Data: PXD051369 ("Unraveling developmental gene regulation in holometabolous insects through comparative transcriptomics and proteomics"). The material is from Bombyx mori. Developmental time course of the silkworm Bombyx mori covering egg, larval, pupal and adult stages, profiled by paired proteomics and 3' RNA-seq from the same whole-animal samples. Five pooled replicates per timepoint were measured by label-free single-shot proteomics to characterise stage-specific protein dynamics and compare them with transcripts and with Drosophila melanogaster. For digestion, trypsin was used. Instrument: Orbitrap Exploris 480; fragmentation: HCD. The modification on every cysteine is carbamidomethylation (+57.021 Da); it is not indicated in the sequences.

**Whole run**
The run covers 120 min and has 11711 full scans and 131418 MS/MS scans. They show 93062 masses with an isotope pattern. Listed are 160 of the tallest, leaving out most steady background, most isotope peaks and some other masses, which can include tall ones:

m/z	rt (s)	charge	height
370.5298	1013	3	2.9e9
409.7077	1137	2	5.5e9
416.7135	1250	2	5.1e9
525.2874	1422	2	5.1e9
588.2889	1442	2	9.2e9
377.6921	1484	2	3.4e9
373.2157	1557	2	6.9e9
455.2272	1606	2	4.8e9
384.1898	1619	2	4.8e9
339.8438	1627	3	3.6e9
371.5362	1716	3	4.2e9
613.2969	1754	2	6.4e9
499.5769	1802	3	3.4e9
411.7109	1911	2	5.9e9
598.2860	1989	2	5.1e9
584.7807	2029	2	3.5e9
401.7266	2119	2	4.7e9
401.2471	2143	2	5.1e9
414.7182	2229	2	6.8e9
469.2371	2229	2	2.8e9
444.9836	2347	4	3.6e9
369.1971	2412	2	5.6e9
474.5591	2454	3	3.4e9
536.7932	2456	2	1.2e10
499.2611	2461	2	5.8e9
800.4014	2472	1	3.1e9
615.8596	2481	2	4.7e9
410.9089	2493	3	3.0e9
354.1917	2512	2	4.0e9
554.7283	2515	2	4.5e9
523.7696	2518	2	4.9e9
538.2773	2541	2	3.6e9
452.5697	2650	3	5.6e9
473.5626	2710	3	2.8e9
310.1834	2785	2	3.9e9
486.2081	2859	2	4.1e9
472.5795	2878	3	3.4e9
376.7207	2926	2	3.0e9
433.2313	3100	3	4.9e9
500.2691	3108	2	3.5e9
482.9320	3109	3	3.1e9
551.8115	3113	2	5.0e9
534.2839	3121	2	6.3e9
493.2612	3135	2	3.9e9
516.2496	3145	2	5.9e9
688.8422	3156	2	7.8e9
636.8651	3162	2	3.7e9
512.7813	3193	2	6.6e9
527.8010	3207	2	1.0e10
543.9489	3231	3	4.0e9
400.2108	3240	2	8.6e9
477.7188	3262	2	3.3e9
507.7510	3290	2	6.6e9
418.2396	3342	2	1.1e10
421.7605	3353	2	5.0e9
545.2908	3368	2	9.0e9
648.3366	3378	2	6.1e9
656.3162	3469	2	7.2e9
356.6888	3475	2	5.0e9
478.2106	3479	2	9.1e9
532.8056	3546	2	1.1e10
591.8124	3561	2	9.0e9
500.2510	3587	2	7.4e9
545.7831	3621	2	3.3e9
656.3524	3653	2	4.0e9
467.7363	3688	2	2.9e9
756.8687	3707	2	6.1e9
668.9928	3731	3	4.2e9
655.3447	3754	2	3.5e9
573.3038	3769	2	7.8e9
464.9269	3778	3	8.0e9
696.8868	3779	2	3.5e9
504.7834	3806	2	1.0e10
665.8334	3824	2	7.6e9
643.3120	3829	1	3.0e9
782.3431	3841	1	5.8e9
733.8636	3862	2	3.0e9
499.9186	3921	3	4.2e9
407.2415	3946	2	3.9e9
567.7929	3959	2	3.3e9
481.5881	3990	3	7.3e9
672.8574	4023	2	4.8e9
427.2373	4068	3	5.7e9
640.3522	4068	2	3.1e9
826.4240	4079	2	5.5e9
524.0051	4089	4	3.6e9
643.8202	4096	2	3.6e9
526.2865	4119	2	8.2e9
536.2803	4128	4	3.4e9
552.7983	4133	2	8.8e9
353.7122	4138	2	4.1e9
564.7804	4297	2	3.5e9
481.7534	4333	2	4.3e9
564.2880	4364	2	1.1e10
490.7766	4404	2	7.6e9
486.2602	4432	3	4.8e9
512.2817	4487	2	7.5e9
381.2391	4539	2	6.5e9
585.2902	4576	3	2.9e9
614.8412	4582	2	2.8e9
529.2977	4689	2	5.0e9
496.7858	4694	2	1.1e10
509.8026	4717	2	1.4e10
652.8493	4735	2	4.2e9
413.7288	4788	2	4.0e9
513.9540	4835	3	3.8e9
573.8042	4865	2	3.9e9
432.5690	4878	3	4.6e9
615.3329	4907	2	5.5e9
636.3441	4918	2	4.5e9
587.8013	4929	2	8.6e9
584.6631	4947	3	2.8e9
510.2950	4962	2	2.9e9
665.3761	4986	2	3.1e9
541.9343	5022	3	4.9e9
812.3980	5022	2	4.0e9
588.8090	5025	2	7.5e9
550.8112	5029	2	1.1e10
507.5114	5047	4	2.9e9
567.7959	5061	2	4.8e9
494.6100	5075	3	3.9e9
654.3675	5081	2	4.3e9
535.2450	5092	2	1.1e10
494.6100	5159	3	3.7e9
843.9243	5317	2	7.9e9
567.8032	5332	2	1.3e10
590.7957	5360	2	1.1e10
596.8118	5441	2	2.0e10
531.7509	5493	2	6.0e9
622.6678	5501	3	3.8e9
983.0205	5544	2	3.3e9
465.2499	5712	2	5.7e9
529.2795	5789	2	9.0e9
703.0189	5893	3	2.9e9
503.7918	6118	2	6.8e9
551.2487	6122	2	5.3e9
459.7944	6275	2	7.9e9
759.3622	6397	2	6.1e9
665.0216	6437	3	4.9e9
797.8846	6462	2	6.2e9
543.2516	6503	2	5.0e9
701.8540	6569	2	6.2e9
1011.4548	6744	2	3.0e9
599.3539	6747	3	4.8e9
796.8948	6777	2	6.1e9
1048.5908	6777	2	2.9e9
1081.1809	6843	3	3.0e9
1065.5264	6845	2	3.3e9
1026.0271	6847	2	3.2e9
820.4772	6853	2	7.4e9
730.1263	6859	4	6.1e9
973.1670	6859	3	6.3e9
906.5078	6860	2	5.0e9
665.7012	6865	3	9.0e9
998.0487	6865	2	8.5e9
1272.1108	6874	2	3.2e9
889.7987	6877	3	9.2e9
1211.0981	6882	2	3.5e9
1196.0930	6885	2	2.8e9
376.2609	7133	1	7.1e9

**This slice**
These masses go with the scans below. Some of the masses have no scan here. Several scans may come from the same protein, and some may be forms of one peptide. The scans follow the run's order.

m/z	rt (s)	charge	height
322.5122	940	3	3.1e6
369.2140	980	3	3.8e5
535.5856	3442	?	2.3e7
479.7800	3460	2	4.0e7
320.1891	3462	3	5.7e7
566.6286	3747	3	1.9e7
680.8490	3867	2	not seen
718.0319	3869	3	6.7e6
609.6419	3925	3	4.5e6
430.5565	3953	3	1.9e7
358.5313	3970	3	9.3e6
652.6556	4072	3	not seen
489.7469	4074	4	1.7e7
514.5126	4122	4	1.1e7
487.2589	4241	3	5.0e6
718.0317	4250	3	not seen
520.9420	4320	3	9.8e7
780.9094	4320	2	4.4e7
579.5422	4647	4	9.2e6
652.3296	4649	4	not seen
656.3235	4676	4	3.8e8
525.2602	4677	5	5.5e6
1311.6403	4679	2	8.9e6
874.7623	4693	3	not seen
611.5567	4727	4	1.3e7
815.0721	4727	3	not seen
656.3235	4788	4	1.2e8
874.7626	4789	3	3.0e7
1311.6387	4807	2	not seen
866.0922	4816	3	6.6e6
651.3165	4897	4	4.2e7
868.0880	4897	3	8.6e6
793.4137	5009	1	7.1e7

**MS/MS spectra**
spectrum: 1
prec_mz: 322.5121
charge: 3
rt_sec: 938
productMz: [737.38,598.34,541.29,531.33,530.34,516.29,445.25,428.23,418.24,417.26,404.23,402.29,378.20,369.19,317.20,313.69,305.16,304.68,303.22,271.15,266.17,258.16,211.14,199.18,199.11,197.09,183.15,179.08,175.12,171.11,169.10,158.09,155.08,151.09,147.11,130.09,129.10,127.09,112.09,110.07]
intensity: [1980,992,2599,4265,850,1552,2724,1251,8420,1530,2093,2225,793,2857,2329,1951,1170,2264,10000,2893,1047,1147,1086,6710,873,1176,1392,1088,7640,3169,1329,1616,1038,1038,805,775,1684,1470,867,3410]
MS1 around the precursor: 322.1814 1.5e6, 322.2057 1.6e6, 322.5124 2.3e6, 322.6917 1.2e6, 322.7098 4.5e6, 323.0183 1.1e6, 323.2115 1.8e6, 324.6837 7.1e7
Assigned peaks: none made
First choice: no reliable match

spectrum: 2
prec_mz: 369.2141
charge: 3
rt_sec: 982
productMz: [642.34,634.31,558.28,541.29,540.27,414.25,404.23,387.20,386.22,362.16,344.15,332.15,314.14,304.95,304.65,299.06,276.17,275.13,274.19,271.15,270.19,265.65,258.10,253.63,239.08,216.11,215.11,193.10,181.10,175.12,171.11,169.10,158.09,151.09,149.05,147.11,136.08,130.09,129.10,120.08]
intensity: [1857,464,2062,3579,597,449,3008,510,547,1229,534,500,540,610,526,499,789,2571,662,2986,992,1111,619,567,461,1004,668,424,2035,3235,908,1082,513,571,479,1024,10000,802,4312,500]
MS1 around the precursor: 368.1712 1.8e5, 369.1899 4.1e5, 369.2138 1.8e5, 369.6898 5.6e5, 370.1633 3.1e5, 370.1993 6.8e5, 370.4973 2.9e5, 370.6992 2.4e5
Assigned peaks: y1 +R 175.12, y2 +T 276.17, y3 +Q 404.23, y4 +H 541.29, y4²⁺ 271.15, y5 +T 642.34, b2 +RI 270.19, y1-NH3 158.09, y3-H2O 386.22, y3-NH3 387.20
First choice: RIPPTHQTR
Confidence: 99%
Lower-ranked matches: -

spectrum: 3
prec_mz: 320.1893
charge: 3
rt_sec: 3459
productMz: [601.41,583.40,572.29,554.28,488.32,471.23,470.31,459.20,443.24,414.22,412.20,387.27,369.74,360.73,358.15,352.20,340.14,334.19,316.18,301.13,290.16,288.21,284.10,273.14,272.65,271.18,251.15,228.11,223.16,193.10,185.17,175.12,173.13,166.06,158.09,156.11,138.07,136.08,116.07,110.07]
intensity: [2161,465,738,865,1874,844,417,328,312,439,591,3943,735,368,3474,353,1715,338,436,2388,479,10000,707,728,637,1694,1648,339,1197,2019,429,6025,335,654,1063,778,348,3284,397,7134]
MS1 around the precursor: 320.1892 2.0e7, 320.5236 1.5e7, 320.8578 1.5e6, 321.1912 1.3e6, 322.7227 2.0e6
Assigned peaks: y1 +R 175.12, y2 +L 288.21, y3 +V 387.27, y4 +T 488.32, y5 +L 601.41, y6²⁺ +H 369.74, b3 +GYH 358.15, b4 +L 471.23, b5 +T 572.29, y1-NH3 158.09, y2-NH3 271.18, y4-H2O 470.31, y5-H2O 583.40, y6-H2O²⁺ 360.73, b3-H2O 340.14, b5-H2O 554.28, a2 193.10, a4 443.24, HL-CO internal 223.16, HL internal 251.15, YH-CO internal 273.14, YH internal 301.13, HLT-H2O internal 334.19, HLT internal 352.20, YHL internal 414.22, immonium H 110.07, immonium Y 136.08
First choice: GYHLTVLR
Confidence: 99%
Lower-ranked matches: -

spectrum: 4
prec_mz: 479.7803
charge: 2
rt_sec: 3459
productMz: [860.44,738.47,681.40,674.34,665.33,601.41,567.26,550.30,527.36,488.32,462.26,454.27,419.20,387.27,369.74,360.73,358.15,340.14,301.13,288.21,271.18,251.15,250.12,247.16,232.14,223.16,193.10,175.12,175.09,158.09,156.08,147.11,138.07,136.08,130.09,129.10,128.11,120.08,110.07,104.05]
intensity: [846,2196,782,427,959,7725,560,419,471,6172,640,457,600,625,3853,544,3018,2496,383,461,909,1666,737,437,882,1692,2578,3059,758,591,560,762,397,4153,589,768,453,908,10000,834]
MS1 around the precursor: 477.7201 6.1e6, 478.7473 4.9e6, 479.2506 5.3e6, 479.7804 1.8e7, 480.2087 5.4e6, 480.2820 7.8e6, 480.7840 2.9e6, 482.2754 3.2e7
Same neutral mass as scan 3, in a different charge state and at about the same time. Recurring here: scan 3's b3, y1, y2, y3, y4, y5 and y6²⁺.
Assigned peaks: y1 +R 175.12, y2 +L 288.21, y3 +V 387.27, y4 +T 488.32, y5 +L 601.41, y6 +H 738.47, y6²⁺ 369.74, b3 +GYH 358.15, y1-NH3 158.09, y2-NH3 271.18, y6-H2O²⁺ 360.73, b3-H2O 340.14, a2 193.10, HL-CO internal 223.16, HL internal 251.15, YH internal 301.13, immonium H 110.07, immonium Y 136.08
First choice: GYHLTVLR
Confidence: 99%
Lower-ranked matches: -

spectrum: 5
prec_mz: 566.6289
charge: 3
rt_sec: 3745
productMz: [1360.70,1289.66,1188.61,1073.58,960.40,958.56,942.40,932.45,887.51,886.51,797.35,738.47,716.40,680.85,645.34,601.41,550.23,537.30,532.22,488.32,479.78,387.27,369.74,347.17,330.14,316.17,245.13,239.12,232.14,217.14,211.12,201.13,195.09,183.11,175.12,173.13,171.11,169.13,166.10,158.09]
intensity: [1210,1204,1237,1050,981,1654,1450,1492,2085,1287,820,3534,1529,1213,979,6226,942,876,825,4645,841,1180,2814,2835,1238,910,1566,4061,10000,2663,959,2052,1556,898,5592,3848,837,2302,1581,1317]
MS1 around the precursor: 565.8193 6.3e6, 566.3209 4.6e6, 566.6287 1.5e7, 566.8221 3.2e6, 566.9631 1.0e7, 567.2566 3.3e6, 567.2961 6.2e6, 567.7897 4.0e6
Against scan 3, this peptide measures about 739.32 Da heavier. Shared peaks include that scan's y1, y3, y4, y5 and y6²⁺.
Assigned peaks: y1 +R 175.12, y3 +VL 387.27, y4 +T 488.32, y5 +L 601.41, y6 +H 738.47, y6²⁺ 369.74, y8 +GY 958.56, y8²⁺ 479.78, y9 +D 1073.58, y9²⁺ 537.30, y10 +D 1188.61, y11 +T 1289.66, y11²⁺ 645.34, y12 +A 1360.70, y12²⁺ 680.85, b2 +HT 239.12, b8 797.35, y1-NH3 158.09, b9-H2O 942.40, a2 211.12, VA internal 171.11, TV-CO internal 173.13, TV-H2O internal 183.11, TV internal 201.13
First choice: HTVATDDGYHLTVLR
Confidence: 99%
Lower-ranked matches: -

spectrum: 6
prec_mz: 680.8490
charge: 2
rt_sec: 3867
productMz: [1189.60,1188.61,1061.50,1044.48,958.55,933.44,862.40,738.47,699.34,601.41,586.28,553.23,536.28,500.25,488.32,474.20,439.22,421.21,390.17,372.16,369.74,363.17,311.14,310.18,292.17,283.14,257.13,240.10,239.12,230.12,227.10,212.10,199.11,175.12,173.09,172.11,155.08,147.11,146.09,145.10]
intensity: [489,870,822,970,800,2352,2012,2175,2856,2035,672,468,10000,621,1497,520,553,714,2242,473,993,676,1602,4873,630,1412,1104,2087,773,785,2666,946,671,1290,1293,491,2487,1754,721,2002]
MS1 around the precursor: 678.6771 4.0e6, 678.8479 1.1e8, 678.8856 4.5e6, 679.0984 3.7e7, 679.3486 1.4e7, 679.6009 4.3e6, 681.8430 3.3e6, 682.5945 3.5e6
Against scan 5, the neutral mass is about 337.18 Da lighter. Recurring here: scan 5's y1, y4, y5, y6, y6²⁺, y8 and y10.
Assigned peaks: y1 +R 175.12, y4 +TVL 488.32, y5 +L 601.41, y6 +H 738.47, y6²⁺ 369.74, y8 +GY 958.55, y10 +DD 1188.61, b2 +AT 173.09, b2-H2O 155.08, a2 145.10
First choice: ATDDGYHLTVLR
Confidence: 99%
Lower-ranked matches: -

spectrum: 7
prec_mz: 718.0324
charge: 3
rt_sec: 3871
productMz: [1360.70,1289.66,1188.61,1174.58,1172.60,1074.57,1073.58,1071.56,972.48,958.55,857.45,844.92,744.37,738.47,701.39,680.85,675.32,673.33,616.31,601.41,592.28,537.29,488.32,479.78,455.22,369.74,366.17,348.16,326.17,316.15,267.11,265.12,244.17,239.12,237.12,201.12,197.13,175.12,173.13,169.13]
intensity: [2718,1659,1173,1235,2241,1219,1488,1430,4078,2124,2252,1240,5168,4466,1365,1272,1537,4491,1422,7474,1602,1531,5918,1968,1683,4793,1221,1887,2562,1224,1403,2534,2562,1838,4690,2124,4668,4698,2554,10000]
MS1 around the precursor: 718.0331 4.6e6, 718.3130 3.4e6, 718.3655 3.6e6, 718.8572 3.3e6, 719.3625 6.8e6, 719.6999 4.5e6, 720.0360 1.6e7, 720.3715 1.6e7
Compared with scan 5, this peptide measures about 454.21 Da heavier. Recurring here: scan 5's y8, y8²⁺, y9, y9²⁺, y10, y11, y12 and y12²⁺.
Assigned peaks: y1 +R 175.12, y4 +TVL 488.32, y5 +L 601.41, y6 +H 738.47, y6²⁺ 369.74, y8 +GY 958.55, y8²⁺ 479.78, y9 +D 1073.58, y9²⁺ 537.29, y10 +D 1188.61, y11 +T 1289.66, y12 +A 1360.70, y12²⁺ 680.85, b2 +PV 197.13, b3 +E 326.17, b4 +E 455.22, b5 +H 592.28, b6-H2O 675.32, a2 169.13, TV-CO internal 173.13, TV internal 201.12, HT internal 239.12, EH internal 267.11
First choice: PVEEHTVATDDGYHLTVLR
Confidence: 99%
Lower-ranked matches: -

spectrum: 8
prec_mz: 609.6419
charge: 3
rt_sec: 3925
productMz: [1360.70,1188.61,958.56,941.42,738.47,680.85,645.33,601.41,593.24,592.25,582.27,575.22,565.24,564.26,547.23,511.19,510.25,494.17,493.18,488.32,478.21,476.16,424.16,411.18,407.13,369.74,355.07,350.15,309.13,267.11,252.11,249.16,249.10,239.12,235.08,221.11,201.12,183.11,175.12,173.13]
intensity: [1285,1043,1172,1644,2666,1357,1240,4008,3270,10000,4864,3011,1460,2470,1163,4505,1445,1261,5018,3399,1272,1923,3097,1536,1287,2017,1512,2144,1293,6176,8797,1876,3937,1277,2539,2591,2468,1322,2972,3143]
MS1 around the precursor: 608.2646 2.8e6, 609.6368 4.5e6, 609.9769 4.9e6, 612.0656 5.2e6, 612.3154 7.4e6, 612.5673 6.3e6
Compared with scan 5, this peptide measures about 129.04 Da heavier. The peaks in common include that scan's y5, y6, y6²⁺, y8, y10, y11²⁺, y12 and y12²⁺.
Assigned peaks: y1 +R 175.12, y4 +TVL 488.32, y5 +L 601.41, y6 +H 738.47, y6²⁺ 369.74, y8 +GY 958.56, y10 +DD 1188.61, y11²⁺ +T 645.33, y12 +A 1360.70, y12²⁺ 680.85, b2 +EH 267.11, b2-H2O 249.10, b3-H2O 350.15, a2 239.12
First choice: EHTVATDDGYHLTVLR
Confidence: 99%
Lower-ranked matches: -

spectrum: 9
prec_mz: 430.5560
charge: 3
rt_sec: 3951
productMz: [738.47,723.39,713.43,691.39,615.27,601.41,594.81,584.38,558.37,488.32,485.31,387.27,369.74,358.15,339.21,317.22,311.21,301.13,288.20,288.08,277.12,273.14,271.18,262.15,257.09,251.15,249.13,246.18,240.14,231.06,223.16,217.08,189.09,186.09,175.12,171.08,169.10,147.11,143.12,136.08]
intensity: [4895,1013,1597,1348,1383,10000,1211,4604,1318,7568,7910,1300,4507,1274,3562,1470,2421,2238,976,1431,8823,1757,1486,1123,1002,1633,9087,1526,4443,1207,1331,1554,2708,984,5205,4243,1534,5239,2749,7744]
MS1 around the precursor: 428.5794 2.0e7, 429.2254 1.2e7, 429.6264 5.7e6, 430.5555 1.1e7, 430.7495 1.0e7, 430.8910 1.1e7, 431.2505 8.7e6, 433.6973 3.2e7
Against scan 6, the neutral mass is about 71.04 Da lighter. The peaks in common include that scan's y1, y4, y5, y6 and y6²⁺.
Assigned peaks: y1 +R 175.12, y2 +L 288.20, y3 +V 387.27, y4 +T 488.32, y5 +L 601.41, y6 +H 738.47, y6²⁺ 369.74, y10²⁺ 594.81, b2 +TD 217.08, y2-NH3 271.18, y5-NH3 584.38, a2 189.09, HL-CO internal 223.16, DD internal 231.06, HL internal 251.15, YH-CO internal 273.14, DDG internal 288.08, YH internal 301.13, GYH internal 358.15, immonium Y 136.08
First choice: TDDGYHLTVLR
Confidence: 99%
Lower-ranked matches: -

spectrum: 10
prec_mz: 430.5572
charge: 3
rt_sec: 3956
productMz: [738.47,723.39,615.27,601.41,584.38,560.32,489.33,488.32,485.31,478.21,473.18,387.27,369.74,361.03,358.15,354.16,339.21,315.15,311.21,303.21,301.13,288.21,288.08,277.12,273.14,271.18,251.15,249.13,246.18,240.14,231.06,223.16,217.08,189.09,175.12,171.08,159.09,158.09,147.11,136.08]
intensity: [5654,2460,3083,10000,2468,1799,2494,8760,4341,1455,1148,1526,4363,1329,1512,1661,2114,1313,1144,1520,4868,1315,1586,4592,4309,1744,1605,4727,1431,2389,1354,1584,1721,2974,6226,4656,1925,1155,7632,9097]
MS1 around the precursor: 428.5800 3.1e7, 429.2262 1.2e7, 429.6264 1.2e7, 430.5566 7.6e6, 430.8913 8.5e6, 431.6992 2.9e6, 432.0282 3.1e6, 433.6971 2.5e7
Same precursor as scan 9 and at about the same time. The peaks in common include scan 9's b2, y1, y2, y3, y4, y5, y6 and y6²⁺.
Assigned peaks: y1 +R 175.12, y2 +L 288.21, y3 +V 387.27, y4 +T 488.32, y5 +L 601.41, y6 +H 738.47, y6²⁺ 369.74, b2 +TD 217.08, y1-NH3 158.09, y2-NH3 271.18, y5-NH3 584.38, a2 189.09, HL-CO internal 223.16, DD internal 231.06, HL internal 251.15, YH-CO internal 273.14, DDG internal 288.08, YH internal 301.13, GYH internal 358.15, DGYH internal 473.18, immonium Y 136.08
First choice: TDDGYHLTVLR
Confidence: 99%
Lower-ranked matches: -

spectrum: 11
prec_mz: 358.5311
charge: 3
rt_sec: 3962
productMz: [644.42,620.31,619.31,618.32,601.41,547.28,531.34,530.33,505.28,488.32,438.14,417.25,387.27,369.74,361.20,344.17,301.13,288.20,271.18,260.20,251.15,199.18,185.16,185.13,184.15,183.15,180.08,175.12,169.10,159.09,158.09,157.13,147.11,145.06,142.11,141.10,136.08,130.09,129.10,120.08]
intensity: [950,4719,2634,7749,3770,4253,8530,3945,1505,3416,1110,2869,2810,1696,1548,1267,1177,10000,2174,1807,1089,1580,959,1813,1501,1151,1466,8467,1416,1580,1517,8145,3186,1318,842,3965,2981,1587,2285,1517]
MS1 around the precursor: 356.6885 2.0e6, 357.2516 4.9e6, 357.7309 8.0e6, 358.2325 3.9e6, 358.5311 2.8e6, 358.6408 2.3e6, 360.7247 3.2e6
Relative to scan 3, this peptide measures about 115.03 Da heavier. Recurring here: scan 3's y1, y2, y3, y4, y5 and y6²⁺.
Assigned peaks: y1 +R 175.12, y2 +L 288.20, y3 +V 387.27, y4 +T 488.32, y5 +L 601.41, y6²⁺ +H 369.74, y1-NH3 158.09, y2-NH3 271.18, a2 145.06, immonium Y 136.08
First choice: DGYHLTVLR
Confidence: 99%
Lower-ranked matches: -

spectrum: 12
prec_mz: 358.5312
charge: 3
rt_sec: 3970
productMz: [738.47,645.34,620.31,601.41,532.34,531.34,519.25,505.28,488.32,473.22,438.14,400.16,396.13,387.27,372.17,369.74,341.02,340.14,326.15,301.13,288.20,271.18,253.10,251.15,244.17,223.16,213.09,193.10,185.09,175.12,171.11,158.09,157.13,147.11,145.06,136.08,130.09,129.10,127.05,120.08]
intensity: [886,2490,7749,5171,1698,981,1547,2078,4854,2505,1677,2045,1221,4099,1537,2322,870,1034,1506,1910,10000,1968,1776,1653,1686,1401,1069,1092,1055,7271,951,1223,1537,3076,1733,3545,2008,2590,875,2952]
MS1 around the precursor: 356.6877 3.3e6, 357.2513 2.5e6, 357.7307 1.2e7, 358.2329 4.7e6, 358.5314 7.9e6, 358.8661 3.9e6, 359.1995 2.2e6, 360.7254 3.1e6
The same precursor as scan 11 and at about the same time. Recurring here: scan 11's y1, y2, y3, y4, y5 and y6²⁺.
Assigned peaks: y1 +R 175.12, y2 +L 288.20, y3 +V 387.27, y4 +T 488.32, y5 +L 601.41, y6 +H 738.47, y6²⁺ 369.74, y1-NH3 158.09, y2-NH3 271.18, a2 145.06, HL-CO internal 223.16, HL internal 251.15, YH internal 301.13, immonium Y 136.08
First choice: DGYHLTVLR
Confidence: 99%
Lower-ranked matches: -

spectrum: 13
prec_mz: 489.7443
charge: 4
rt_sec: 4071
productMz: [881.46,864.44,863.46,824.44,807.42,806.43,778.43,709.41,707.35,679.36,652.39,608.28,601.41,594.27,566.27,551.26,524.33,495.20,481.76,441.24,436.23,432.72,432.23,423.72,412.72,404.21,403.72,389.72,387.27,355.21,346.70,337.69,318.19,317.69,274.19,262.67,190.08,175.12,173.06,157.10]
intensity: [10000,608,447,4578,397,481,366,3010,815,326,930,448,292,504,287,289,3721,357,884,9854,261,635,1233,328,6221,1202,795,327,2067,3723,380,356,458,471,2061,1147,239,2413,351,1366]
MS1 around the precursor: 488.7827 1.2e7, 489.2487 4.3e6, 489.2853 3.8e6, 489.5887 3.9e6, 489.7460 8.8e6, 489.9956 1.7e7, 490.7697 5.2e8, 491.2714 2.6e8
Assigned peaks: none made
First choice: unassigned

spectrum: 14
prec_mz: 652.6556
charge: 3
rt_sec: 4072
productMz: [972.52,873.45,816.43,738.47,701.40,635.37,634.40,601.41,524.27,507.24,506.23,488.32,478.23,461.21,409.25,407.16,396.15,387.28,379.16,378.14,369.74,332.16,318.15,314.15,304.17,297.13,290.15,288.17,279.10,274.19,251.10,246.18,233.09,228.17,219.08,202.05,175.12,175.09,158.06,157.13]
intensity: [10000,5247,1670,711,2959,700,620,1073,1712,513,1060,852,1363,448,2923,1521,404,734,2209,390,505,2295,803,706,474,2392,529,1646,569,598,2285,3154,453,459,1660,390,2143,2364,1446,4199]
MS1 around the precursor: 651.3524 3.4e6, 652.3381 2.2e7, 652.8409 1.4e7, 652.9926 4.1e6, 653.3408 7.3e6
Against scan 8, the neutral mass is about 129.04 Da heavier. Shared peaks include scan 8's y1, y4, y5, y6 and y6²⁺. Shifted by that mass: that scan's b2 to 396.15 (b3 here).
Assigned peaks: y1 +R 175.12, y3 +VL 387.28, y4 +T 488.32, y5 +L 601.41, y6 +H 738.47, y6²⁺ 369.74, b3 +EEH 396.15, b3-H2O 378.14
First choice: EEHTVATDDGYHLTVLR
Confidence: 90%
Lower-ranked matches: -

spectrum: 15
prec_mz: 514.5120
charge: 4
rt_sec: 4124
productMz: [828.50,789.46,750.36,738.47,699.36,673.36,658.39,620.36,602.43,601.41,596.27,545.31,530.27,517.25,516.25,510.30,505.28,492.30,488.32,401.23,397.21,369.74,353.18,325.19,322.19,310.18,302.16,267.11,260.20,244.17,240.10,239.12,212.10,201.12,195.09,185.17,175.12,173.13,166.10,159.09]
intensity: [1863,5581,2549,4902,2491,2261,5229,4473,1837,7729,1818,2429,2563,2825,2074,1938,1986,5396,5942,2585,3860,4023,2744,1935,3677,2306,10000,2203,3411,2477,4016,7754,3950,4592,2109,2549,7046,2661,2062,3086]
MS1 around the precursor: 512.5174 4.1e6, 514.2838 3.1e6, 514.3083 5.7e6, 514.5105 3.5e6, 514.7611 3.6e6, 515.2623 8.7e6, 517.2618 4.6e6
Relative to scan 7, the neutral mass is about 97.06 Da lighter. Shared peaks include that scan's y1, y4, y5, y6 and y6²⁺.
Assigned peaks: y1 +R 175.12, y4 +TVL 488.32, y5 +L 601.41, y6 +H 738.47, y6²⁺ 369.74, b5 596.27, a2 201.12
First choice: VEEHTVATDDGYHLTVLR
Confidence: 90%
Lower-ranked matches: -

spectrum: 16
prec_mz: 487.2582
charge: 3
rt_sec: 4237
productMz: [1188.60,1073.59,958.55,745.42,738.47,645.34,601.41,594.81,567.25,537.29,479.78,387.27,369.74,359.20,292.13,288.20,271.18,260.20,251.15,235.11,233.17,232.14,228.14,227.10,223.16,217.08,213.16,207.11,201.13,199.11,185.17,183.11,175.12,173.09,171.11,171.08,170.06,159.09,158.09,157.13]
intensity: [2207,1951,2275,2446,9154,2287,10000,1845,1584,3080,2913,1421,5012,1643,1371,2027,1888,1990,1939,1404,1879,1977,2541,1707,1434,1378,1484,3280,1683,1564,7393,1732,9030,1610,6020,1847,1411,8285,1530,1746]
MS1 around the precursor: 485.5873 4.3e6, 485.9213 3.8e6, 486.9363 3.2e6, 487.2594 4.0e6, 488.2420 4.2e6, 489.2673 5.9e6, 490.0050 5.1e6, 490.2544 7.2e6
Against scan 6, the neutral mass is about 99.07 Da heavier. Shared peaks include that scan's y1, y5, y6, y6²⁺, y8 and y10.
Assigned peaks: y1 +R 175.12, y2 +L 288.20, y3 +V 387.27, y5 +LT 601.41, y6 +H 738.47, y6²⁺ 369.74, y8 +GY 958.55, y8²⁺ 479.78, y9 +D 1073.59, y9²⁺ 537.29, y10 +D 1188.60, y10²⁺ 594.81, y11²⁺ +T 645.34, b2 +VA 171.11, y1-NH3 158.09, y2-NH3 271.18, AT internal 173.09, TV-H2O internal 183.11, VL-CO internal 185.17, TV internal 201.13, VL internal 213.16, TD internal 217.08, HL-CO internal 223.16, HL internal 251.15
First choice: VATDDGYHLTVLR
Confidence: 99%
Lower-ranked matches: -

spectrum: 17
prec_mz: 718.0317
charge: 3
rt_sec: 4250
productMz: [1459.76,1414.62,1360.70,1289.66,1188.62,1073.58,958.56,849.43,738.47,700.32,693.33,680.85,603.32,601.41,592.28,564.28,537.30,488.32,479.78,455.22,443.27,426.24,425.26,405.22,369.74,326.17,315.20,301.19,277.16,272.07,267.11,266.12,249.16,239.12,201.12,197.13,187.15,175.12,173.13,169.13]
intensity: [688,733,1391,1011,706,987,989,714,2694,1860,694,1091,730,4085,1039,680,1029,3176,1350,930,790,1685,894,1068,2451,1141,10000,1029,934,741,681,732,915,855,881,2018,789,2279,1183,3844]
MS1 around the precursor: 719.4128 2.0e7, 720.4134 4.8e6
Same precursor as scan 7, but 6 min later. The peaks in common include scan 7's y8, y8²⁺, y9, y9²⁺, y10, y11, y12 and y12²⁺.
Assigned peaks: y1 +R 175.12, y4 +TVL 488.32, y5 +L 601.41, y6 +H 738.47, y6²⁺ 369.74, y8 +GY 958.56, y8²⁺ 479.78, y9 +D 1073.58, y9²⁺ 537.30, y10 +D 1188.62, y11 +T 1289.66, y12 +A 1360.70, y12²⁺ 680.85, y13 +V 1459.76, y15²⁺ +HT 849.43, b2 +PV 197.13, b3 +E 326.17, b4 +E 455.22, b5 +H 592.28, b6 +T 693.33, b13 1414.62, a2 169.13, TV-CO internal 173.13, TV internal 201.12, HT internal 239.12, EH internal 267.11
First choice: PVEEHTVATDDGYHLTVLR
Confidence: 99%
Lower-ranked matches: -

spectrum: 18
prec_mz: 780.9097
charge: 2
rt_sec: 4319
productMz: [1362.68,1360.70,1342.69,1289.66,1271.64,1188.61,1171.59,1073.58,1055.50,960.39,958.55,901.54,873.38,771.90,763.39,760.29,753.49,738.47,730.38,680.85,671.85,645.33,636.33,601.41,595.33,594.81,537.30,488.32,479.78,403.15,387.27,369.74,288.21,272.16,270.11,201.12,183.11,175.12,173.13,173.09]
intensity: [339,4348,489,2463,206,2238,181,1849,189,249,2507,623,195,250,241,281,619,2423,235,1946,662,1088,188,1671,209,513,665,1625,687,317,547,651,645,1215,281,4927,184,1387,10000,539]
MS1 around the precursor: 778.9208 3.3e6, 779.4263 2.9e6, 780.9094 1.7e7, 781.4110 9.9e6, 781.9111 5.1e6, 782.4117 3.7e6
Against scan 16, this peptide measures about 101.05 Da heavier. Shared peaks include scan 16's y6, y8, y8²⁺, y9, y9²⁺, y10, y10²⁺ and y11²⁺. Moved by the same mass: scan 16's b2 to 272.16 (b3 here).
Assigned peaks: y1 +R 175.12, y2 +L 288.21, y3 +V 387.27, y4 +T 488.32, y5 +L 601.41, y6 +H 738.47, y7 +Y 901.54, y8 +G 958.55, y8²⁺ 479.78, y9 +D 1073.58, y9²⁺ 537.30, y10 +D 1188.61, y10²⁺ 594.81, y11 +T 1289.66, y11²⁺ 645.33, y12 +A 1360.70, y12²⁺ 680.85, y13²⁺ +V 730.38, b2 +TV 201.12, b3 +A 272.16, y10-NH3 1171.59, y11-H2O 1271.64, y11-H2O²⁺ 636.33, y12-H2O 1342.69, y12-H2O²⁺ 671.85, b2-H2O 183.11, a2 173.13, precursor-H2O²⁺ 771.90, AT internal 173.09, ATDD internal 403.15
First choice: TVATDDGYHLTVLR
Confidence: 99%
Lower-ranked matches: -

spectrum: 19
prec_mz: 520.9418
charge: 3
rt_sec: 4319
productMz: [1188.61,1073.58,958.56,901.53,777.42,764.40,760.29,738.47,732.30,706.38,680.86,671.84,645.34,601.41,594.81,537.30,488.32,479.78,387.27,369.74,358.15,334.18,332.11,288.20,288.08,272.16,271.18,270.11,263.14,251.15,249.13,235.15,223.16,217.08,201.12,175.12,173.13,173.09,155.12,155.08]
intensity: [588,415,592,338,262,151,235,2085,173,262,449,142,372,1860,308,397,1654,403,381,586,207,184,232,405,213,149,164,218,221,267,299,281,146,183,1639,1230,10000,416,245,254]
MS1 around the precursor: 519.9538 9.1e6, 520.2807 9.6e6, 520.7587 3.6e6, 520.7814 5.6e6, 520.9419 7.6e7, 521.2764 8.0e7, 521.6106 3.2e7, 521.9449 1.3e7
Same neutral mass as scan 18, at another charge and at about the same time. The peaks in common include that scan's y8, y8²⁺, y9, y9²⁺, y10, y10²⁺, y11²⁺ and y12²⁺.
Assigned peaks: y1 +R 175.12, y2 +L 288.20, y3 +V 387.27, y4 +T 488.32, y5 +L 601.41, y6 +H 738.47, y6²⁺ 369.74, y7 +Y 901.53, y8 +G 958.56, y8²⁺ 479.78, y9 +D 1073.58, y9²⁺ 537.30, y10 +D 1188.61, y10²⁺ 594.81, y11²⁺ +T 645.34, y12²⁺ +A 680.86, b2 +TV 201.12, b3 +A 272.16, y2-NH3 271.18, y12-H2O²⁺ 671.84, a2 173.13, AT-H2O internal 155.08, AT internal 173.09, TD internal 217.08, HL-CO internal 223.16, HL internal 251.15, DDG internal 288.08, TDD internal 332.11, GYH internal 358.15
First choice: TVATDDGYHLTVLR
Confidence: 99%
Lower-ranked matches: -

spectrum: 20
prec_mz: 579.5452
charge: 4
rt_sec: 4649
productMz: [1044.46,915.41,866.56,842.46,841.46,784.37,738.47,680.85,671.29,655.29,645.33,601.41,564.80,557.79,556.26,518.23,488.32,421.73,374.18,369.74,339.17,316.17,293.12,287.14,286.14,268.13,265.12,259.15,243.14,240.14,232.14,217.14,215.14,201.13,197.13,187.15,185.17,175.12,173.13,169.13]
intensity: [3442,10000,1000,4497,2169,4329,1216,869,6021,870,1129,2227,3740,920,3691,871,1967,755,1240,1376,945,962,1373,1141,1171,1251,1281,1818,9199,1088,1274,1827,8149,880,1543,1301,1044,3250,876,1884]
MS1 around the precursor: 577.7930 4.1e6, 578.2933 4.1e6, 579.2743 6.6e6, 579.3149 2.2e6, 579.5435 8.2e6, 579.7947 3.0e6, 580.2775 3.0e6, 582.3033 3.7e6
Compared with scan 7, the neutral mass is about 163.08 Da heavier. Recurring here: that scan's y1, y4, y5, y6, y6²⁺ and y12²⁺.
Assigned peaks: y1 +R 175.12, y4 +TVL 488.32, y5 +L 601.41, y6 +H 738.47, y6²⁺ 369.74, y11²⁺ 645.33, y12²⁺ +A 680.85
First choice: YPVEEHTVATDDGYHLTVLR
Confidence: 90%
Lower-ranked matches: -

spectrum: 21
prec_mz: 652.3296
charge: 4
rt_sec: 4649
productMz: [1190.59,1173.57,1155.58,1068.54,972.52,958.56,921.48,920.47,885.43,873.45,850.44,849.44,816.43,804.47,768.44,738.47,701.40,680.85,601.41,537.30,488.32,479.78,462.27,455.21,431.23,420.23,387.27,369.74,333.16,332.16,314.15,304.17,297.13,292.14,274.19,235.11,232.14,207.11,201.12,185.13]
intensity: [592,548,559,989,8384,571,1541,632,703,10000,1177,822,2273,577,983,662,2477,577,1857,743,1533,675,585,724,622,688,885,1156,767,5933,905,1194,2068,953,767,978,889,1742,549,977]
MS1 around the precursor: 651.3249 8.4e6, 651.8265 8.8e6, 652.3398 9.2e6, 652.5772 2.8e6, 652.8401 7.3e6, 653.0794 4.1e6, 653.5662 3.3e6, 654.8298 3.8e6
Assigned peaks: y3 +VLR 387.27, y4 +T 488.32, y5 +L 601.41, y6 +H 738.47, y6²⁺ 369.74, y8 +GY 958.56, y8²⁺ 479.78, y12²⁺ 680.85, y15²⁺ +HTV 849.44, b2 +(+26)-HQ 292.14, b3 +Y 455.21
First choice: (+26)-HQYPVEEHTVATDDGYHLTVLR
Confidence: 35%
Lower-ranked matches: -

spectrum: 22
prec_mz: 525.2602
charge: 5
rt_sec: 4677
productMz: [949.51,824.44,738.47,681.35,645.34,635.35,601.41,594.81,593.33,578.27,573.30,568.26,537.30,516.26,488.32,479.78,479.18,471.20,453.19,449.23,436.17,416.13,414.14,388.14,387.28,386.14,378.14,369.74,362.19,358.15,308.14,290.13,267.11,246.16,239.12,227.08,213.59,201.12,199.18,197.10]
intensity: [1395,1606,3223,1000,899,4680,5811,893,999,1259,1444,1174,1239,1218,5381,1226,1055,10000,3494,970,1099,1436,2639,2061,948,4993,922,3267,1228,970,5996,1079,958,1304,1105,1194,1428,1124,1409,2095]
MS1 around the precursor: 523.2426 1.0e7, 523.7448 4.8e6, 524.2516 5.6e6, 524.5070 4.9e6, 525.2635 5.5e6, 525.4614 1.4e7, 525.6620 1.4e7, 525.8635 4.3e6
Assigned peaks: y3 +VLR 387.28, y4 +T 488.32, y5 +L 601.41, y6 +H 738.47, y6²⁺ 369.74, y8²⁺ +GY 479.78, y9²⁺ +D 537.30, y10²⁺ +D 594.81, b2 +(ac)-HQ 308.14, b3 +Y 471.20, b2-H2O 290.13, b3-H2O 453.19, TV internal 201.12, HT internal 239.12, EH internal 267.11, GYH internal 358.15
First choice: (ac)-HQYPVEEHTVATDDGYHLTVLR
Confidence: 40%
Lower-ranked matches: -

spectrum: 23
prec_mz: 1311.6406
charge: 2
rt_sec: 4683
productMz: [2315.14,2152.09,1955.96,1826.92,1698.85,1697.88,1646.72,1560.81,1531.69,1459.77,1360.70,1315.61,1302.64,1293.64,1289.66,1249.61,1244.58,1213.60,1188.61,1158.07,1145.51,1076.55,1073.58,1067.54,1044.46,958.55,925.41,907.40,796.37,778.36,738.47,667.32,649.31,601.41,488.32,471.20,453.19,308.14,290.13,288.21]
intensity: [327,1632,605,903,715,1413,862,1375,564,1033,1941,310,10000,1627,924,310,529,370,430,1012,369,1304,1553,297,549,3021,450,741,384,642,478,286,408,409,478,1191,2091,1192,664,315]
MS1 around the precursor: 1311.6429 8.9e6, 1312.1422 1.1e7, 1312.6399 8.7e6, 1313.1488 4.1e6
Against scan 20, this peptide measures about 307.11 Da heavier. Shared peaks include that scan's y4, y5 and y6.
Assigned peaks: y2 +LR 288.21, y4 +TV 488.32, y5 +L 601.41, y6 +H 738.47, y8 +GY 958.55, y9 +D 1073.58, y10 +D 1188.61, y11 +T 1289.66, y12 +A 1360.70, y13 +V 1459.77, y14 +T 1560.81, y15 +H 1697.88, y16 +E 1826.92, y17 +E 1955.96, y19 +PV 2152.09, y19²⁺ 1076.55, y20 +Y 2315.14, y20²⁺ 1158.07, b2 +(ac)-HQ 308.14, b3 +Y 471.20, b5 +PV 667.32, b6 +E 796.37, b7 +E 925.41, y19-H2O²⁺ 1067.54, y21-NH3²⁺ 1213.60, b2-H2O 290.13, b3-H2O 453.19, b5-H2O 649.31, b6-H2O 778.36, b7-H2O 907.40, b8-H2O 1044.46, b9-H2O 1145.51, b10-H2O 1244.58, b11-H2O 1315.61, b13-H2O 1531.69, b14-H2O 1646.72, precursor-H2O²⁺ 1302.64
First choice: (ac)-HQYPVEEHTVATDDGYHLTVLR
Confidence: 85%
Lower-ranked matches: -

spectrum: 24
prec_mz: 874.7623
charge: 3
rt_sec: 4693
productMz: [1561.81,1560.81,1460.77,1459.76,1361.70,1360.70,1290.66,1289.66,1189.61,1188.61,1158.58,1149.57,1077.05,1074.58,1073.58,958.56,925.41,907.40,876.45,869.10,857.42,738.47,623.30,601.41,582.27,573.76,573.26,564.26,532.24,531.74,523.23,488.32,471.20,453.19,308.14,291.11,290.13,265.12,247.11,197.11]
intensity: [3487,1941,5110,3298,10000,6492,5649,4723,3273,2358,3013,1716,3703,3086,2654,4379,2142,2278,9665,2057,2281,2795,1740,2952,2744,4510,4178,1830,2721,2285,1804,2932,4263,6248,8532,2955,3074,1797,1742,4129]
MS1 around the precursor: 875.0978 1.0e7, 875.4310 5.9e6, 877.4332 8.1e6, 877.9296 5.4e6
The same neutral mass as scan 23, at another charge and at about the same time. The peaks in common include scan 23's y6, y8, y9, y10, y11, y12, y13 and y14.
Assigned peaks: y4 488.32, y5 +L 601.41, y6 +H 738.47, y8 +GY 958.56, y9 +D 1073.58, y10 +D 1188.61, y11 +T 1289.66, y12 +A 1360.70, y13 +V 1459.76, y14 +T 1560.81, b2 +(ac)-HQ 308.14, b3 +Y 471.20, b7 925.41, b8²⁺ +H 531.74, b9²⁺ +T 582.27, y20-NH3²⁺ 1149.57, b2-H2O 290.13, b2-NH3 291.11, b3-H2O 453.19, b7-H2O 907.40, b9-H2O²⁺ 573.26, b8²⁺ isotope 532.24, b9-H2O²⁺ isotope 573.76, y9 isotope 1074.58, y10 isotope 1189.61, y11 isotope 1290.66, y12 isotope 1361.70, y13 isotope 1460.77, y14 isotope 1561.81
First choice: (ac)-HQYPVEEHTVATDDGYHLTVLR
Confidence: 85%
Lower-ranked matches: -

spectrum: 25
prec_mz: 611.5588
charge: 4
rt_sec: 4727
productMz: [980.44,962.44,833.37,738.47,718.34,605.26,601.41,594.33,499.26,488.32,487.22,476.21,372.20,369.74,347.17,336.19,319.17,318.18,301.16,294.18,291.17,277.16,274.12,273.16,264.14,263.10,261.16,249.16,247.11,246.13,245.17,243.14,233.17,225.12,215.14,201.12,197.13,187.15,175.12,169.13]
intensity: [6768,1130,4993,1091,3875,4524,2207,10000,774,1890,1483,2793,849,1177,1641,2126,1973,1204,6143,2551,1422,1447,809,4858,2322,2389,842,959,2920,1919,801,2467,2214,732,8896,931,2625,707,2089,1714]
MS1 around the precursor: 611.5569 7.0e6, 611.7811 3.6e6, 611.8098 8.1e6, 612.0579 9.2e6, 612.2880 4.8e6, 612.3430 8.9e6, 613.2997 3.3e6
Relative to scan 20, this peptide measures about 128.05 Da heavier. The peaks in common include that scan's y1, y4, y5, y6 and y6²⁺.
Assigned peaks: y1 +R 175.12, y4 +TVL 488.32, y5 +L 601.41, y6 +H 738.47, y6²⁺ 369.74, b2-H2O 274.12, a2 264.14
First choice: QYPVEEHTVATDDGYHLTVLR
Confidence: 60%
Lower-ranked matches: -

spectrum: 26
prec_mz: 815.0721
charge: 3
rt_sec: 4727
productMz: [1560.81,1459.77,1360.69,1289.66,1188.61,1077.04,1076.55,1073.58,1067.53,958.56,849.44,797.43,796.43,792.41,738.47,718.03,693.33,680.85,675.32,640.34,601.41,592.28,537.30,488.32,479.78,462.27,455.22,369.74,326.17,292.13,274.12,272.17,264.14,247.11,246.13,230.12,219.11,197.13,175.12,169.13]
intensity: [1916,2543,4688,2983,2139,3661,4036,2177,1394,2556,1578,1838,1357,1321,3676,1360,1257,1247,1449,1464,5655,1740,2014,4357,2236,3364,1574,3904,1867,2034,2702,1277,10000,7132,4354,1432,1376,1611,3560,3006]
Relative to scan 20, the neutral mass is about 128.04 Da heavier. Recurring here: that scan's y1, y4, y5, y6, y6²⁺ and y12²⁺.
Assigned peaks: y1 +R 175.12, y4 +TVL 488.32, y5 +L 601.41, y6 +H 738.47, y6²⁺ 369.74, y8 +GY 958.56, y8²⁺ 479.78, y9 +D 1073.58, y9²⁺ 537.30, y10 +D 1188.61, y11 +T 1289.66, y12 +A 1360.69, y12²⁺ 680.85, y13 +V 1459.77, y14 +T 1560.81, y15²⁺ +H 849.44, y19²⁺ 1076.55, y19³⁺ 718.03, b2 +QY 292.13, y19-H2O²⁺ 1067.53, b2-H2O 274.12, a2 264.14, PV-CO internal 169.13, PV internal 197.13, PVE internal 326.17, PVEE internal 455.22, PVEEH internal 592.28, PVEEHT internal 693.33
First choice: QYPVEEHTVATDDGYHLTVLR
Confidence: 99%
Lower-ranked matches: -

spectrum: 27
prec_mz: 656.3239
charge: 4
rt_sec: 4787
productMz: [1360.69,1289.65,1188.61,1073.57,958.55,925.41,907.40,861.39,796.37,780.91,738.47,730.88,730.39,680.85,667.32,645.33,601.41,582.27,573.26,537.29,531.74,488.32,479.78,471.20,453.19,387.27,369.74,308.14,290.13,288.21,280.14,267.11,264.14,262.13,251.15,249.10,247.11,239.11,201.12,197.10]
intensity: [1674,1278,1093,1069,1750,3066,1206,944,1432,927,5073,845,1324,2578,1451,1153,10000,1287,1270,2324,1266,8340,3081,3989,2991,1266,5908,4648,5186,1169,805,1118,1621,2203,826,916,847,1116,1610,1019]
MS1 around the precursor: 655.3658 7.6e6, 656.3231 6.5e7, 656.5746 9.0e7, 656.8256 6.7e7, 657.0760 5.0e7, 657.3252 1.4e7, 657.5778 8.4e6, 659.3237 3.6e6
The same neutral mass as scan 23, at another charge, but 2 min later. The peaks in common include that scan's y2, y4, y5, y6, y8, y10, y11 and y12.
Assigned peaks: y2 +LR 288.21, y3 +V 387.27, y4 +T 488.32, y5 +L 601.41, y6 +H 738.47, y6²⁺ 369.74, y8 +GY 958.55, y8²⁺ 479.78, y9²⁺ +D 537.29, y10 +D 1188.61, y11 +T 1289.65, y11²⁺ 645.33, y12 +A 1360.69, y12²⁺ 680.85, y13²⁺ +V 730.39, y14²⁺ +T 780.91, b2 +(ac)-HQ 308.14, b3 +Y 471.20, b5 +PV 667.32, b6 +E 796.37, b7 +E 925.41, b8²⁺ +H 531.74, b9²⁺ +T 582.27, b2-H2O 290.13, b3-H2O 453.19, b7-H2O 907.40, b9-H2O²⁺ 573.26, a2 280.14, TV internal 201.12, HT internal 239.11, EH-H2O internal 249.10, HL internal 251.15, EH internal 267.11
First choice: (ac)-HQYPVEEHTVATDDGYHLTVLR
Confidence: 90%
Lower-ranked matches: -

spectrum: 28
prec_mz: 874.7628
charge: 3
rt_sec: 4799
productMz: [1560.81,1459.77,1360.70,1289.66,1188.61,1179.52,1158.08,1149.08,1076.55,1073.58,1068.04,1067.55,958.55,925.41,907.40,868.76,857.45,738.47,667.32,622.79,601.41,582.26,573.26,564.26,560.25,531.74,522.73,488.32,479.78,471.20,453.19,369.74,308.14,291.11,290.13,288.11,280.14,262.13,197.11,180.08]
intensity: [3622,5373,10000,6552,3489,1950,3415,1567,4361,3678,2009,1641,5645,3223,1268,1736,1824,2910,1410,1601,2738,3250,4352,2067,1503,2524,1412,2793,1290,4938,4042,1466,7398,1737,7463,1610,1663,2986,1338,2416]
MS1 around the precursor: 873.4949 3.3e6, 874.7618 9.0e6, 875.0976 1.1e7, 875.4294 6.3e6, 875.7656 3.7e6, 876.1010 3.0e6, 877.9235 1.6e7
The same neutral mass as scan 23, at another charge, but 2 min later. Recurring here: that scan's y9, y10, y11, y12, y13, y14, y19²⁺ and y20²⁺.
Assigned peaks: y4 488.32, y5 +L 601.41, y6 +H 738.47, y6²⁺ 369.74, y8 +GY 958.55, y8²⁺ 479.78, y9 +D 1073.58, y10 +D 1188.61, y11 +T 1289.66, y12 +A 1360.70, y13 +V 1459.77, y14 +T 1560.81, y19²⁺ 1076.55, y20²⁺ +Y 1158.08, b1 +(ac)-H 180.08, b2 +Q 308.14, b3 +Y 471.20, b5 +PV 667.32, b7 +EE 925.41, b8²⁺ +H 531.74, b9²⁺ +T 582.26, y19-H2O²⁺ 1067.55, y19-NH3²⁺ 1068.04, y20-H2O²⁺ 1149.08, b2-H2O 290.13, b3-H2O 453.19, b7-H2O 907.40, b8-H2O²⁺ 522.73, b9-H2O²⁺ 573.26, b10-H2O²⁺ 622.79, a2 280.14, precursor-H2O³⁺ 868.76
First choice: (ac)-HQYPVEEHTVATDDGYHLTVLR
Confidence: 90%
Lower-ranked matches: -

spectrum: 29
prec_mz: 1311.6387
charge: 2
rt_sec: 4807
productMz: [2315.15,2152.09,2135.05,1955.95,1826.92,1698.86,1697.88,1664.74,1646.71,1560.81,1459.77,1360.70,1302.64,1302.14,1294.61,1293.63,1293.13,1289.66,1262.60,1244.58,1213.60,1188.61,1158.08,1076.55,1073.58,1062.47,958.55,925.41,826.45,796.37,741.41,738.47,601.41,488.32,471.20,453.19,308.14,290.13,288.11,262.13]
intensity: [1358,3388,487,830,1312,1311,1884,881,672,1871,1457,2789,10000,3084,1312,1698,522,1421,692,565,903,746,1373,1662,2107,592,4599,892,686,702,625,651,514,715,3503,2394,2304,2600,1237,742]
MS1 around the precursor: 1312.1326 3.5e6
Same neutral mass as scan 24, in a different charge state, but 2 min later. The peaks in common include scan 24's y6, y8, y9, y10, y11, y12, y13 and y14.
Assigned peaks: y4 488.32, y5 +L 601.41, y6 +H 738.47, y8 +GY 958.55, y9 +D 1073.58, y10 +D 1188.61, y11 +T 1289.66, y12 +A 1360.70, y13 +V 1459.77, y14 +T 1560.81, y15 +H 1697.88, y16 +E 1826.92, y17 +E 1955.95, y19 +PV 2152.09, y19²⁺ 1076.55, y20 +Y 2315.15, y20²⁺ 1158.08, b2 +(ac)-HQ 308.14, b3 +Y 471.20, b6 +PVE 796.37, b7 +E 925.41, b8 +H 1062.47, b10 +TV 1262.60, b14 1664.74, y19-NH3 2135.05, y21-NH3²⁺ 1213.60, b2-H2O 290.13, b3-H2O 453.19, b10-H2O 1244.58, b14-H2O 1646.71, precursor-H2O²⁺ 1302.64
First choice: (ac)-HQYPVEEHTVATDDGYHLTVLR
Confidence: 90%
Lower-ranked matches: -

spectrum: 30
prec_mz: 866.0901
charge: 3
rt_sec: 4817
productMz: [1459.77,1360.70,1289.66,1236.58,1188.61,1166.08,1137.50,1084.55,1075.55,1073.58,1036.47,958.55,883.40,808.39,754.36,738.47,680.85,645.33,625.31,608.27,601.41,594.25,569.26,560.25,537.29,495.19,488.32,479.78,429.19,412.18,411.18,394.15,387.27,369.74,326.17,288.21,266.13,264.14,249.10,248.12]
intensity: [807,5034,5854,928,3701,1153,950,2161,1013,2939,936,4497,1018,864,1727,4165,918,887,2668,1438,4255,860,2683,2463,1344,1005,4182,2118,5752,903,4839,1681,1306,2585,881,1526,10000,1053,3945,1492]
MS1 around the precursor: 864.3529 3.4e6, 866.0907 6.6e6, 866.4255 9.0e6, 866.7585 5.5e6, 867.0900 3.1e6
Relative to scan 29, this peptide measures about 26.01 Da lighter. Recurring here: that scan's y5, y6, y8, y9, y10, y11, y12 and y13. Shifted by that mass: that scan's b10 to 1236.58.
Assigned peaks: y2 +LR 288.21, y3 +V 387.27, y4 +T 488.32, y5 +L 601.41, y6 +H 738.47, y6²⁺ 369.74, y8 +GY 958.55, y8²⁺ 479.78, y9 +D 1073.58, y9²⁺ 537.29, y10 +D 1188.61, y11 +T 1289.66, y11²⁺ 645.33, y12 +A 1360.70, y12²⁺ 680.85, y13 +V 1459.77, y19²⁺ 1084.55, y20²⁺ +Y 1166.08, b2 +HQ 266.13, b3 +Y 429.19, b5 +PV 625.31, b6 +E 754.36, b7 +E 883.40, b9 +H(ox)T 1137.50, b9²⁺ 569.26, b10 +V 1236.58, b2-H2O 248.12, b2-NH3 249.10, b3-H2O 411.18, b9-H2O²⁺ 560.25, PVE internal 326.17, PVEEH(ox) internal 608.27
First choice: HQYPVEEH(ox)TVATDDGYHLTVLR
Confidence: 75%
Lower-ranked matches: -

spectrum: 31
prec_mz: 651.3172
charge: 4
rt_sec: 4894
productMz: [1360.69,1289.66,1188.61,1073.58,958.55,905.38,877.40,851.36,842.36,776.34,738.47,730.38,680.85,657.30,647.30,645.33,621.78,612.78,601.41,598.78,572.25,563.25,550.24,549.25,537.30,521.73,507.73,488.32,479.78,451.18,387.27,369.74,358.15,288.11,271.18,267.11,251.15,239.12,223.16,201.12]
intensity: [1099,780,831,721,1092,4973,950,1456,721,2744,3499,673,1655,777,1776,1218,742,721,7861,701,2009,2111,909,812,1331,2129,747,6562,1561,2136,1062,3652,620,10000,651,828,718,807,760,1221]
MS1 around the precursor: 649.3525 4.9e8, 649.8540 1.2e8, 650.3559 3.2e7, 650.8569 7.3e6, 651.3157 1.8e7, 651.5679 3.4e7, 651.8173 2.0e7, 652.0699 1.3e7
Assigned peaks: none made
First choice: no peptide assigned

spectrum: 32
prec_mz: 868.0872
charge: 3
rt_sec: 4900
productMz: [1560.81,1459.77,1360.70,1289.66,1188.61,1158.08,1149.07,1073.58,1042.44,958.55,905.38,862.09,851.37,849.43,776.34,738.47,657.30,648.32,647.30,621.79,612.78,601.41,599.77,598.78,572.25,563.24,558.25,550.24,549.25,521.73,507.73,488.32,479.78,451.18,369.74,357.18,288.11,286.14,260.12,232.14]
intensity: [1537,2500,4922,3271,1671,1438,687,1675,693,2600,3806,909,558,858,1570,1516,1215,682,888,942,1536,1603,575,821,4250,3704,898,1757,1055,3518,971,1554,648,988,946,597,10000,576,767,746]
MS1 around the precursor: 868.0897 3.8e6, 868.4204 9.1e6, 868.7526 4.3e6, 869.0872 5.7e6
Assigned peaks: none made
First choice: unassigned

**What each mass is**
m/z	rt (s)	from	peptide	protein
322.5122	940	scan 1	unknown	-
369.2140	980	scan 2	RIPPTHQTR	Egg-specific protein (Q17219)
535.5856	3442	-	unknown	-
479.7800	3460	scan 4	GYHLTVLR	Egg-specific protein (Q17219)
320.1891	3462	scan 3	GYHLTVLR	Egg-specific protein (Q17219)
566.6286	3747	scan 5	HTVATDDGYHLTVLR	Egg-specific protein (Q17219)
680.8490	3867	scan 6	ATDDGYHLTVLR	Egg-specific protein (Q17219)
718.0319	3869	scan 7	PVEEHTVATDDGYHLTVLR	Egg-specific protein (Q17219)
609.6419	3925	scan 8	EHTVATDDGYHLTVLR	Egg-specific protein (Q17219)
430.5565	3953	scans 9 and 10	TDDGYHLTVLR	Egg-specific protein (Q17219)
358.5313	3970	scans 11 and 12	DGYHLTVLR	Egg-specific protein (Q17219)
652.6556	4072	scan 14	EEHTVATDDGYHLTVLR	Egg-specific protein (Q17219)
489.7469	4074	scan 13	unknown	-
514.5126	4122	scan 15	VEEHTVATDDGYHLTVLR	Egg-specific protein (Q17219)
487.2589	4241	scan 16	VATDDGYHLTVLR	Egg-specific protein (Q17219)
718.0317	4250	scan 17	PVEEHTVATDDGYHLTVLR	Egg-specific protein (Q17219)
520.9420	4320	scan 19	TVATDDGYHLTVLR	Egg-specific protein (Q17219)
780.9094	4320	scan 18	TVATDDGYHLTVLR	Egg-specific protein (Q17219)
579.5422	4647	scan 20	YPVEEHTVATDDGYHLTVLR	Egg-specific protein (Q17219)
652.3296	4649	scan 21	(+26)-HQYPVEEHTVATDDGYHLTVLR (only a guess)	Egg-specific protein (Q17219), if the peptide is right
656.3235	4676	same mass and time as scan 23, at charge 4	(ac)-HQYPVEEHTVATDDGYHLTVLR	Egg-specific protein (Q17219)
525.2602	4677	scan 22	(ac)-HQYPVEEHTVATDDGYHLTVLR (only a guess)	Egg-specific protein (Q17219), if the peptide is right
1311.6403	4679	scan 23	(ac)-HQYPVEEHTVATDDGYHLTVLR	Egg-specific protein (Q17219)
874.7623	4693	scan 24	(ac)-HQYPVEEHTVATDDGYHLTVLR	Egg-specific protein (Q17219)
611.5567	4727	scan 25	QYPVEEHTVATDDGYHLTVLR (uncertain)	Egg-specific protein (Q17219), if the peptide is right
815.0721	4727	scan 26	QYPVEEHTVATDDGYHLTVLR	Egg-specific protein (Q17219)
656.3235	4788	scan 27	(ac)-HQYPVEEHTVATDDGYHLTVLR	Egg-specific protein (Q17219)
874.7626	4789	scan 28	(ac)-HQYPVEEHTVATDDGYHLTVLR	Egg-specific protein (Q17219)
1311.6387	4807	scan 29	(ac)-HQYPVEEHTVATDDGYHLTVLR	Egg-specific protein (Q17219)
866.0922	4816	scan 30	HQYPVEEH(ox)TVATDDGYHLTVLR (uncertain)	Egg-specific protein (Q17219), if the peptide is right
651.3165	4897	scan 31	unknown	-
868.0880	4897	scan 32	unknown	-
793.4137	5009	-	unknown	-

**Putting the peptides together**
- Scans 2, 3, 4, 5, 6, 7, 8, 9, 10, 11, 12, 14, 15, 16, 17, 18, 19, 20, 23, 24, 26, 27, 28 and 29: 15 peptides of Egg-specific protein (693022, Q17219). These scans cover residues 199-228 of its 559 residues. Scans 21, 22, 25 and 30 may belong here too.